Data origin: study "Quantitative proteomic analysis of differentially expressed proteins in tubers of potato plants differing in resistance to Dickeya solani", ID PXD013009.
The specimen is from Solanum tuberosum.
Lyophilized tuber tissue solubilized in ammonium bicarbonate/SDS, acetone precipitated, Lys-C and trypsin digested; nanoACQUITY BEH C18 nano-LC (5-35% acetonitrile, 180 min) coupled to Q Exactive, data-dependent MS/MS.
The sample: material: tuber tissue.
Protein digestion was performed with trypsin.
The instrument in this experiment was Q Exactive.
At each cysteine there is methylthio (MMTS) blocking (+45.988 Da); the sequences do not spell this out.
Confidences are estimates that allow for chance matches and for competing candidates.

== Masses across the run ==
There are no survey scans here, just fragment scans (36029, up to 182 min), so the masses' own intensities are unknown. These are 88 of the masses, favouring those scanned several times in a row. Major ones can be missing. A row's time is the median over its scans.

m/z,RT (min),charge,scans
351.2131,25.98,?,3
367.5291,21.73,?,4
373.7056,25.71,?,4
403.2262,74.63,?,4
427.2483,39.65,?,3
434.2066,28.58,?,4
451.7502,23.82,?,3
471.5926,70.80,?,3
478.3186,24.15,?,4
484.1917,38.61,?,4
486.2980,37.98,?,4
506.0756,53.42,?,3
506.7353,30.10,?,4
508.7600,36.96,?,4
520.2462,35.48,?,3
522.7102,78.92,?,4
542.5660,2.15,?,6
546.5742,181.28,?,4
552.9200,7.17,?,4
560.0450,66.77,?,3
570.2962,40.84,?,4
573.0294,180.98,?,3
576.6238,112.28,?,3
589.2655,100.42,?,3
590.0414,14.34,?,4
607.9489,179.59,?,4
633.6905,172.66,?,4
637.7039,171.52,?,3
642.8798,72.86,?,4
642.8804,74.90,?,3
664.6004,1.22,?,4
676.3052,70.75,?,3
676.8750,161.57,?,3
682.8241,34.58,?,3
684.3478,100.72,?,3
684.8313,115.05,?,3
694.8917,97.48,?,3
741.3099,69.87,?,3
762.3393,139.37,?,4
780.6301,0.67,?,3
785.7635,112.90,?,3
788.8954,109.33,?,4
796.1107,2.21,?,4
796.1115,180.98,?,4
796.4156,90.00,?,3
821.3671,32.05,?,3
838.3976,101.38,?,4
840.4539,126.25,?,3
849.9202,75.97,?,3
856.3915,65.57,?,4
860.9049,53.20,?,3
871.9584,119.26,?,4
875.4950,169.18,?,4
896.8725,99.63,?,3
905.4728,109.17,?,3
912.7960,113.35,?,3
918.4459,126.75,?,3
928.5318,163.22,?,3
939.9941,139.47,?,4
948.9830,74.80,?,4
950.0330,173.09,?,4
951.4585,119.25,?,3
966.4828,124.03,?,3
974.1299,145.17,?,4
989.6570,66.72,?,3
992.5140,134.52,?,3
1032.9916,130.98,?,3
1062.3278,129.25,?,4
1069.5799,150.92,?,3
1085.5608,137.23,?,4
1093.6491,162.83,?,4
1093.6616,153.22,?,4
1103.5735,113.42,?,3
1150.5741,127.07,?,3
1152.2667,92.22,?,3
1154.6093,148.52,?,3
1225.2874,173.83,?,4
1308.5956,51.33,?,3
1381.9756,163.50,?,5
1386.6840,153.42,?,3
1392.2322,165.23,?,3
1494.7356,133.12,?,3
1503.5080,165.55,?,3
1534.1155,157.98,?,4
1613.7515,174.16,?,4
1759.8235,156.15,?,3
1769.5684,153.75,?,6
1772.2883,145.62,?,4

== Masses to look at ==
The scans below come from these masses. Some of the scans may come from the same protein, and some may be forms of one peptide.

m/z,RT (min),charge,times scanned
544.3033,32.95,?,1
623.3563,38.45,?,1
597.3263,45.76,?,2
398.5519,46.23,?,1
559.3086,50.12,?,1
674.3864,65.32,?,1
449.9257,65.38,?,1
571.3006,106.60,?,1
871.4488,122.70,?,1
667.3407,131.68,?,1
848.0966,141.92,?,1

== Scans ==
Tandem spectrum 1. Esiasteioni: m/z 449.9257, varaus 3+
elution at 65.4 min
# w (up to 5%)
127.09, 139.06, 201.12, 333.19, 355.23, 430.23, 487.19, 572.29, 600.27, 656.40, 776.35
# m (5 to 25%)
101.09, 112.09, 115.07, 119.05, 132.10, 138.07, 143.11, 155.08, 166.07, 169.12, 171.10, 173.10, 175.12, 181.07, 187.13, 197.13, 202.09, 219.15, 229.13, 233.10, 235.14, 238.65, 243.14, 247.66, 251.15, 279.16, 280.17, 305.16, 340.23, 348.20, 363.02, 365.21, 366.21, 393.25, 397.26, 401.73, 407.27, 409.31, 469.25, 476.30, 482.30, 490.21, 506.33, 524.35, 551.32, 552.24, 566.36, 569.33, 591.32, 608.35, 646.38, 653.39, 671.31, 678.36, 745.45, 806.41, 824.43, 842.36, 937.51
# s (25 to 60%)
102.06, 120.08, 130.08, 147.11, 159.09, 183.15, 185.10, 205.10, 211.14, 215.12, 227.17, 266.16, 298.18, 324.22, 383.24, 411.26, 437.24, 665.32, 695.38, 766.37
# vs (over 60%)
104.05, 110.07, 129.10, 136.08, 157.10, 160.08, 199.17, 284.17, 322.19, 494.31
Top hit: SPLLLESNPIHK - 99%
Fragment annotation:
102.06,imm(E)
110.07,imm(H)
129.10,y1-H2O+
157.10,a2+
247.66,y4++
266.16,y2-H2O+
280.17,b3-H2O+
284.17,y2+
298.18,b3+
348.20,internal PIH
393.25,b4-H2O+
397.26,y3+
411.26,b4+
476.30,y4-H2O+
494.31,y4+
506.33,b5-H2O+
524.35,b5+
566.36,internal PLLLE
591.32,y5-NH3+
608.35,y5+
653.39,b6+
678.36,y6-NH3+
695.38,y6+
806.41,y7-H2O+
824.43,y7+
937.51,y8+

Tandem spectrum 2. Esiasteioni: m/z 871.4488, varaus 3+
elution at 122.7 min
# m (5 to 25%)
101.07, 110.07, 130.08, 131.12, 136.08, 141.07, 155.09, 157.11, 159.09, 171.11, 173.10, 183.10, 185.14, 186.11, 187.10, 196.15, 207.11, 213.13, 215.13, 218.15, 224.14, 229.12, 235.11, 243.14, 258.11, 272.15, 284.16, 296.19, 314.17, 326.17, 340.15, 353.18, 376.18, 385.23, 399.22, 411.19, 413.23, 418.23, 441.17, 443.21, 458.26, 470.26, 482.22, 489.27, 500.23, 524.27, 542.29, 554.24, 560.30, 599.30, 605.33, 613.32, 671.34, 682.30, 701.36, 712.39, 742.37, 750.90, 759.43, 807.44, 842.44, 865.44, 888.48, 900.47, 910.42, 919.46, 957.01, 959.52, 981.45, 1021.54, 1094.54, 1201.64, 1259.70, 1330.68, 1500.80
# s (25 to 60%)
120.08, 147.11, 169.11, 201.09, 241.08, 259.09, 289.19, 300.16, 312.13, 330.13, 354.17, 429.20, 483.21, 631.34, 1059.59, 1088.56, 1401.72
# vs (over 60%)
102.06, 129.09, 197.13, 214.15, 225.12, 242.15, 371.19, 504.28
Top hit: QLEEAEIDAIVAEIEAEKAAAEAAK - 99%
Fragment annotation:
102.06,imm(E)
147.11,y1+
171.11,internal VA
214.15,a2+
218.15,y2+
224.14,b2-H2O+
225.12,b2-NH3+
229.12,internal ID
241.08,internal EE-H2O
242.15,b2+
243.14,internal LE
259.09,internal EE
289.19,y3+
300.16,internal IDA
314.17,internal AEI
330.13,internal EEA
353.18,b3-H2O+
354.17,b3-NH3+
371.19,b3+
418.23,y4+
429.20,internal AEID
443.21,internal LEEA
482.22,b4-H2O+
483.21,b4-NH3+
489.27,y5+
500.23,b4+
542.29,y6-H2O+
554.24,b5-NH3+
560.30,y6+
631.34,y7+
682.30,b6-H2O+
701.36,y14++
750.90,y15++
759.43,y8+
807.44,y16++
865.44,parent-H2O+++
888.48,y9+
900.47,y18++
910.42,b8-H2O+
957.01,y19++
959.52,y10+
981.45,b9-H2O+
1021.54,y20++
1088.56,y11+
1094.54,b10-H2O+
1201.64,y12+
1330.68,y13+
1401.72,y14+
1500.80,y15+
Likely interfering peptide: IQEISLPMILTPPYK, charge 2, m/z 871.99; its peaks: y4+ 504.28, y5+ 605.33, y9+ 1059.59, y11+ 1259.70

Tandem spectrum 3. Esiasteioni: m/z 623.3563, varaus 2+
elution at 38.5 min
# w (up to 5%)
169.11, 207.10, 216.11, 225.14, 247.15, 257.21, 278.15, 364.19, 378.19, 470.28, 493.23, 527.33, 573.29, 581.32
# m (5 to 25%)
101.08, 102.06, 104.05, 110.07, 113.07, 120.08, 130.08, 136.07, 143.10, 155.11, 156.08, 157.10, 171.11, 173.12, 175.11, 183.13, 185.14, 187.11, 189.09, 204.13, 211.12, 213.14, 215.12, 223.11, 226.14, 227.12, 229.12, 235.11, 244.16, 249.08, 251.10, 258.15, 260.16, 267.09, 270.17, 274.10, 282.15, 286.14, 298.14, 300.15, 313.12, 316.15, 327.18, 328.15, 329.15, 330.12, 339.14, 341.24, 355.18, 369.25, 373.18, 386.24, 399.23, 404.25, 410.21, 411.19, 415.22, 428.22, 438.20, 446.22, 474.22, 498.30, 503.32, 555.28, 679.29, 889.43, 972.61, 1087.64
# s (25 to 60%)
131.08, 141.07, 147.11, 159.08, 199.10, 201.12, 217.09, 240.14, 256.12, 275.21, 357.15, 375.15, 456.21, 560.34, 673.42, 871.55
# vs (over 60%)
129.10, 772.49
Top hit: GTDTVVLGVEKK - 99%
Fragment annotation:
129.10,y1-H2O+
131.08,a2+
147.11,y1+
159.08,b2+
274.10,b3+
275.21,y2+
286.14,internal GVE
316.15,internal DTV
375.15,b4+
386.24,y3-H2O+
399.23,internal LGVE
404.25,y3+
415.22,internal DTVV
446.22,a5+
456.21,b5-H2O+
474.22,b5+
503.32,y4+
555.28,b6-H2O+
560.34,y5+
573.29,b6+
673.42,y6+
772.49,y7+
871.55,y8+
972.61,y9+
1087.64,y10+

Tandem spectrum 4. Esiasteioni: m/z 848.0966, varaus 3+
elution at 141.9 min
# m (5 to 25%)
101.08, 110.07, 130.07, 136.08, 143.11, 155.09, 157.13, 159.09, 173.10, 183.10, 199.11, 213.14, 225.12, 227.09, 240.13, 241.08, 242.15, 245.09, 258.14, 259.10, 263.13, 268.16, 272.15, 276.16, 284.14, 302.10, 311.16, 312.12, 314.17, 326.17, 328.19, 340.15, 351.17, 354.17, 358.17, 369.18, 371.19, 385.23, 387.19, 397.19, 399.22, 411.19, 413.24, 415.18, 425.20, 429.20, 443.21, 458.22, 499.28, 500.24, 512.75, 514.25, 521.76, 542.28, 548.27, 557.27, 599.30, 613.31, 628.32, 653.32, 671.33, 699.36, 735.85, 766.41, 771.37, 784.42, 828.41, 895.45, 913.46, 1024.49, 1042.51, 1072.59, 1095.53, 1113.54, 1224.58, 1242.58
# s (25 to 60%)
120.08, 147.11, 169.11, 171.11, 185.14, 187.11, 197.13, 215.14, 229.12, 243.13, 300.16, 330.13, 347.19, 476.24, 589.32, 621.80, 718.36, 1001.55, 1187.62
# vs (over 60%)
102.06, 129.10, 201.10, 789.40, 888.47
Top hit: EDGLKQLEEAEIDAIVAEIEAEK - 99%
Fragment annotation:
102.06,a1+
147.11,y1+
171.11,internal GL
215.14,internal LE-CO
225.12,internal LE-H2O
229.12,internal ID
242.15,internal QL
243.13,internal LE
258.14,y2-H2O+
263.13,b5-H2O++
272.15,b5++
276.16,y2+
300.16,internal IDA
302.10,b3+
312.12,internal EEA-H2O
314.17,internal AEI
330.13,internal EEA
347.19,y3+
351.17,y6-NH3++
371.19,internal QLE
387.19,a4+
413.24,internal IDAI
415.18,b4+
429.20,internal AEID
443.21,internal LEEA
476.24,y4+
500.24,internal QLEE
512.75,b9-H2O++
521.76,b9++
548.27,b10-H2O++
557.27,b10++
589.32,y5+
621.80,b11++
653.32,b6-H2O+
671.33,b6+
718.36,y6+
735.85,b13++
766.41,b7-H2O+
771.37,b14++
784.42,b7+
789.40,y7+
888.47,y8+
895.45,b8-H2O+
913.46,b8+
1001.55,y9+
1024.49,b9-H2O+
1042.51,b9+
1072.59,y10+
1095.53,b10-H2O+
1113.54,b10+
1187.62,y11+
1224.58,b11-H2O+
1242.58,b11+

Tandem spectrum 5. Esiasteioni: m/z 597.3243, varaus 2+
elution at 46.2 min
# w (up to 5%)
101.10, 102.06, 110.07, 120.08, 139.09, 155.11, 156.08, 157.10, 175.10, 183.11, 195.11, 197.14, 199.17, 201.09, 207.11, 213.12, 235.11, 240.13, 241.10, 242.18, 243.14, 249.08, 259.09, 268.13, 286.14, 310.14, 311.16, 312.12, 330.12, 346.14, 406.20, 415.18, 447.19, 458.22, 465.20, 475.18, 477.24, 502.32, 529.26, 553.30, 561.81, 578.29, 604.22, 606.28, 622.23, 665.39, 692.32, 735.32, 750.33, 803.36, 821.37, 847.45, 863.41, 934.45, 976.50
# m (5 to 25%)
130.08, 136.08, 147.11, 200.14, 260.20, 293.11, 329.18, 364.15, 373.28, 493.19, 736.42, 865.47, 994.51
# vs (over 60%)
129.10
Top hit: AKEEAYEILK - 99%
Fragment annotation:
129.10,y1-H2O+
136.08,imm(Y)
147.11,y1+
183.11,b2-NH3+
200.14,b2+
260.20,y2+
364.15,internal EAY
406.20,internal YEI
458.22,b4+
477.24,internal AYEI
493.19,internal EEAY
502.32,y4+
529.26,b5+
553.30,y9-NH3++
561.81,y9++
665.39,y5+
692.32,b6+
803.36,b7-H2O+
821.37,b7+
865.47,y7+
934.45,b8+
976.50,y8-H2O+
994.51,y8+

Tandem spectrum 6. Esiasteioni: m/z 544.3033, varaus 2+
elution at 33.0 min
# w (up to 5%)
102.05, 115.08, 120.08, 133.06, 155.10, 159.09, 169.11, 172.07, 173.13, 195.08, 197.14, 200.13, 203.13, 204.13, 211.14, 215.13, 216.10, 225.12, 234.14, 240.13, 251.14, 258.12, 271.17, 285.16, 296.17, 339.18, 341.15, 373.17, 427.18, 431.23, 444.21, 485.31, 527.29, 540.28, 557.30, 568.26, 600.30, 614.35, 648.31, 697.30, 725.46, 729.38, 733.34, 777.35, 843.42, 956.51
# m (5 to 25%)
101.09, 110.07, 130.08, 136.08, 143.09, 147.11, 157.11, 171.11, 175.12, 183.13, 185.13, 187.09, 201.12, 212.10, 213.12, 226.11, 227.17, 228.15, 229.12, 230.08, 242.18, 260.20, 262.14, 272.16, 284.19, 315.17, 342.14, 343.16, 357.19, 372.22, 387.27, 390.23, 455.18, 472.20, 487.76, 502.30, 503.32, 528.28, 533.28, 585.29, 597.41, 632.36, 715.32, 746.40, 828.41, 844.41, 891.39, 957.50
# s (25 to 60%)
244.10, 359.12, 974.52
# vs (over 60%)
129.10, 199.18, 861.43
Top hit: ILDNELKDK - 99%
Fragment annotation:
129.10,y1-H2O+
227.17,b2+
262.14,y2+
343.16,internal LDN
372.22,y3-H2O+
390.23,y3+
472.20,internal LDNE
485.31,y4-H2O+
487.76,y8++
503.32,y4+
568.26,b5-NH3+
585.29,b5+
614.35,y5-H2O+
632.36,y5+
729.38,y6-NH3+
746.40,y6+
843.42,y7-H2O+
844.41,y7-NH3+
861.43,y7+
956.51,y8-H2O+
974.52,y8+

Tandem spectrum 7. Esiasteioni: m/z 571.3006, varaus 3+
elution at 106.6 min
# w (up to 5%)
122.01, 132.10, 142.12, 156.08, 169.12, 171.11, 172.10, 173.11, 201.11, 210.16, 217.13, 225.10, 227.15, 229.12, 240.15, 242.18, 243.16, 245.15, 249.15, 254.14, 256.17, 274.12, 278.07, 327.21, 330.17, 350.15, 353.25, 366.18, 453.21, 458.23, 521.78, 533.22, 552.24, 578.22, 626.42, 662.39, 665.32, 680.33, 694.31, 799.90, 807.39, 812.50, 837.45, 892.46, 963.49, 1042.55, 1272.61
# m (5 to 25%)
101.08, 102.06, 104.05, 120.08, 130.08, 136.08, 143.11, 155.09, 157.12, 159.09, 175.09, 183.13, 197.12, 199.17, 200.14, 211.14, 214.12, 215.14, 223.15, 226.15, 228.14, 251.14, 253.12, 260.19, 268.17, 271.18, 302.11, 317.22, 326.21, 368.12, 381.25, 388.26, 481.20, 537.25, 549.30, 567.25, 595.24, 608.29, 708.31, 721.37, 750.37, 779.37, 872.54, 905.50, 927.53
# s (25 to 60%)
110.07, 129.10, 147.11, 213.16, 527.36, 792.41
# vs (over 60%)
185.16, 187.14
Top hit: IVNLDDHIALACAGLK - 99%
Fragment annotation:
110.07,imm(H)
129.10,y1-H2O+
213.16,b2+
260.19,y2+
317.22,y3+
327.21,b3+
388.26,y4+
521.78,y10++
537.25,y5+
608.29,y6+
721.37,y7+
750.37,y14++
792.41,y8+
799.90,y15++
807.39,b7+
905.50,y9+
1042.55,y10+
1272.61,y12+

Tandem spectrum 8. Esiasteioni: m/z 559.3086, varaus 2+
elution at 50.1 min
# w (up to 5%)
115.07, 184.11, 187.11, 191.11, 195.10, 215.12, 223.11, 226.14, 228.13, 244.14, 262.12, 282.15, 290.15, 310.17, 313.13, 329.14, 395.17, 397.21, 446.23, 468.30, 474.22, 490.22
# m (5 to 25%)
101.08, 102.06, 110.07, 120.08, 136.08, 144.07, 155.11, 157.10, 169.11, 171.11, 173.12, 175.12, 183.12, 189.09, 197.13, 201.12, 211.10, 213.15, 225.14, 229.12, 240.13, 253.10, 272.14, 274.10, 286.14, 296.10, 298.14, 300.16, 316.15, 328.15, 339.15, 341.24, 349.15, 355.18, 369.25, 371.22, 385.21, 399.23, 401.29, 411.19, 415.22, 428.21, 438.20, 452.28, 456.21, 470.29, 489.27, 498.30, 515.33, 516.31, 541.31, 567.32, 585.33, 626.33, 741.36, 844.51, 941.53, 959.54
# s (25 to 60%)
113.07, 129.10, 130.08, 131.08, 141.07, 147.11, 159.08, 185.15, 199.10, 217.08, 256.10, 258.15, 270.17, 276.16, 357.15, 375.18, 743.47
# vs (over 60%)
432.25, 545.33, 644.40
Compared with scan 3, the neutral mass is about 128.10 Da lighter. Shared peaks include that scan's b2+, b3+ and b5+. Shifted by that mass: scan 3's y3+ to 276.16 (y2+ here), y5+ to 432.25 (y4+ here), y6+ to 545.33 (y5+ here), y7+ to 644.40 (y6+ here), y8+ to 743.47 (y7+ here).
Top hit: GTDTVVLGVEK - 99%
Fragment annotation:
102.06,imm(E)
129.10,y1-H2O+
131.08,a2+
141.07,b2-H2O+
159.08,b2+
258.15,y2-H2O+
274.10,b3+
276.16,y2+
286.14,internal GVE
298.14,internal DTV-H2O
316.15,internal DTV
399.23,internal LGVE
415.22,y4-NH3+
432.25,y4+
446.23,a5+
456.21,b5-H2O+
474.22,b5+
545.33,y5+
644.40,y6+
743.47,y7+
844.51,y8+
941.53,y9-H2O+
959.54,y9+

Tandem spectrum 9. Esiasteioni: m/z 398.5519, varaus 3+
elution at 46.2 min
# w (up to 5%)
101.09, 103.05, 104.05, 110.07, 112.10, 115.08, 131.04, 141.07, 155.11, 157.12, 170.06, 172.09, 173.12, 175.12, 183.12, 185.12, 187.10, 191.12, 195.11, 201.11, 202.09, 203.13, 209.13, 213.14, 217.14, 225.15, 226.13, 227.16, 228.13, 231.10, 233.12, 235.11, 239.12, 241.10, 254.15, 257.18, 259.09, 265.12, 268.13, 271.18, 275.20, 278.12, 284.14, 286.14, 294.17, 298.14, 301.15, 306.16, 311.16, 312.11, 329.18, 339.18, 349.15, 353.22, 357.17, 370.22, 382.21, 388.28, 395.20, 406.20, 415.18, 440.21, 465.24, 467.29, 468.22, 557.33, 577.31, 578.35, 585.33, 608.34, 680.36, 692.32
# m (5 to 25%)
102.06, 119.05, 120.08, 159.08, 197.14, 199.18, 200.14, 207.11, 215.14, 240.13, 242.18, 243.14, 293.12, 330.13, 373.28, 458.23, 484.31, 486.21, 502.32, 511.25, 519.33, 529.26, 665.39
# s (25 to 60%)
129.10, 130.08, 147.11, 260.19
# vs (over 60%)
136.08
Same neutral mass as scan 5, in a different charge state and at about the same time. Recurring here: that scan's b2+, b4+, b5+, b6+, y1+, y2+, y4+ and y5+.
Top hit: AKEEAYEILK - 99%
Fragment annotation:
102.06,imm(E)
129.10,y1-H2O+
136.08,imm(Y)
147.11,y1+
183.12,b2-NH3+
200.14,b2+
260.19,y2+
329.18,b3+
373.28,y3+
440.21,b4-H2O+
458.23,b4+
484.31,y4-H2O+
502.32,y4+
511.25,b5-H2O+
529.26,b5+
665.39,y5+
692.32,b6+

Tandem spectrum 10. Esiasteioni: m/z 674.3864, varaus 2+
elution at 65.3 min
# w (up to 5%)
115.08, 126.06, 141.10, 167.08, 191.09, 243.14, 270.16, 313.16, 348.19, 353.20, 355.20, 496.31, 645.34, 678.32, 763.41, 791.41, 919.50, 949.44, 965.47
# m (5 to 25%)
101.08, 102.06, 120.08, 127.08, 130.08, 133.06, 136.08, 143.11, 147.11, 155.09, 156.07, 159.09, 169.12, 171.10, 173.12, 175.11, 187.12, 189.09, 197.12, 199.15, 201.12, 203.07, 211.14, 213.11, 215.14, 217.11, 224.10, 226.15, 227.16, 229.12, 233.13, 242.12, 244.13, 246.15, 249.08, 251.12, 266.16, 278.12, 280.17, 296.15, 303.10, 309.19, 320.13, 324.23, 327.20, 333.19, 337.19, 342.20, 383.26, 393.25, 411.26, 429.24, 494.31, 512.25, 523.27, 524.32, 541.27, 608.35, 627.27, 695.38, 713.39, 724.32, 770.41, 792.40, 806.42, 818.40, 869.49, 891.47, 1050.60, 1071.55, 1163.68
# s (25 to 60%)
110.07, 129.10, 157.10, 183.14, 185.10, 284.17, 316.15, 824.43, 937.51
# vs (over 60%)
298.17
Same neutral mass as scan 1, in a different charge state and at about the same time. Recurring here: that scan's b4+, y2+, y4+, y5+, y6+, y7+ and y8+.
Top hit: SPLLLESNPIHK - 99%
Fragment annotation:
102.06,imm(E)
110.07,imm(H)
129.10,y1-H2O+
147.11,y1+
157.10,a2+
167.08,b2-H2O+
266.16,y2-H2O+
280.17,b3-H2O+
284.17,y2+
324.23,internal PLL
393.25,b4-H2O+
411.26,b4+
494.31,y4+
608.35,y5+
695.38,y6+
806.42,y7-H2O+
824.43,y7+
919.50,y8-H2O+
937.51,y8+
1050.60,y9+
1163.68,y10+

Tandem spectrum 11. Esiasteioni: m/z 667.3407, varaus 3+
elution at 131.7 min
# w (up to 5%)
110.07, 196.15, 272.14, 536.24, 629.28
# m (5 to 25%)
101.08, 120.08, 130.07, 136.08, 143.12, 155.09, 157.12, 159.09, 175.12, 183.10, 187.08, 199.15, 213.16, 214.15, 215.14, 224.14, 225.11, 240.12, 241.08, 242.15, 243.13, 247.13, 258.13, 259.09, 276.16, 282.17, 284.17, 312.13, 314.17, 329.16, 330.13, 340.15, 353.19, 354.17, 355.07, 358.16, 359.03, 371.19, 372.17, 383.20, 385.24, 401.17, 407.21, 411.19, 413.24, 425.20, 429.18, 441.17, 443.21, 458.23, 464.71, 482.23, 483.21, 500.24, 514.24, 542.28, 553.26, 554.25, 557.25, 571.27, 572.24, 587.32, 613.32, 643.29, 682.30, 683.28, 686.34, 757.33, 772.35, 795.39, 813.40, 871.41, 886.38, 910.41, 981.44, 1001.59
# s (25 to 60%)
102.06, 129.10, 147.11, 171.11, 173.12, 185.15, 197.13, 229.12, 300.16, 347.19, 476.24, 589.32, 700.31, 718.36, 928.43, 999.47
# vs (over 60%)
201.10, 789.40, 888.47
Relative to scan 4, this peptide measures about 542.27 Da lighter. Recurring here: scan 4's y1+, y2+, y3+, y4+, y5+, y6+, y7+ and y8+. Moved by the same mass: that scan's b7+ to 242.15 (b2+ here), b8+ to 371.19 (b3+ here), b9+ to 500.24 (b4+ here), b10+ to 571.27 (b5+ here), b11+ to 700.31 (b6+ here).
Top hit: QLEEAEIDAIVAEIEAEK - 99%
Fragment annotation:
102.06,imm(E)
143.12,internal VA-CO
147.11,y1+
171.11,internal VA
215.14,internal LE-CO
224.14,b2-H2O+
229.12,internal ID
242.15,b2+
243.13,internal LE
276.16,y2+
300.16,internal IDA
347.19,y3+
354.17,b3-NH3+
358.16,internal EID
371.19,b3+
413.24,internal IDAI
443.21,internal LEEA
458.23,y4-H2O+
476.24,y4+
482.23,b4-H2O+
483.21,b4-NH3+
500.24,b4+
553.26,b5-H2O+
554.25,b5-NH3+
571.27,b5+
589.32,y5+
682.30,b6-H2O+
683.28,b6-NH3+
700.31,b6+
718.36,y6+
789.40,y7+
795.39,b7-H2O+
813.40,b7+
888.47,y8+
910.41,b8-H2O+
928.43,b8+
999.47,b9+

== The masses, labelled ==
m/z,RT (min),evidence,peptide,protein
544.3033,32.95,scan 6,ILDNELKDK,glutathione transferase (A0ABQ7TS49)
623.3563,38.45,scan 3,GTDTVVLGVEKK,Proteasome subunit alpha type (A0ABQ7TXW7)
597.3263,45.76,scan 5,AKEEAYEILK,a variant or close relative of glutathione transferase (A0ABQ7TS49)
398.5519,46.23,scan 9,AKEEAYEILK,a variant or close relative of glutathione transferase (A0ABQ7TS49)
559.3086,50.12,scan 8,GTDTVVLGVEK,Proteasome subunit alpha type (A0ABQ7TXW7)
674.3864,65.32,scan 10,SPLLLESNPIHK,glutathione transferase (A0ABQ7TS49)
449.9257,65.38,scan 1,SPLLLESNPIHK,glutathione transferase (A0ABQ7TS49)
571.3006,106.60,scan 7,IVNLDDHIALACAGLK,Proteasome subunit alpha type (A0ABQ7TXW7)
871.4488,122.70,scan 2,QLEEAEIDAIVAEIEAEKAAAEAAK,Proteasome subunit alpha type (A0ABQ7TXW7)
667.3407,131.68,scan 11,QLEEAEIDAIVAEIEAEK,Proteasome subunit alpha type (A0ABQ7TXW7)
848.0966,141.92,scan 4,EDGLKQLEEAEIDAIVAEIEAEK,a variant or close relative of Proteasome subunit alpha type (A0ABQ7TXW7)

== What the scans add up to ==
- Scans 1, 5, 6, 9 and 10: 3 peptides of glutathione transferase (KY290_035671, A0ABQ7TS49) or of its close relatives.
- Scans 2, 3, 4, 7, 8 and 11: 6 peptides of Proteasome subunit alpha type (KY290_038053, A0ABQ7TXW7) or of its close relatives.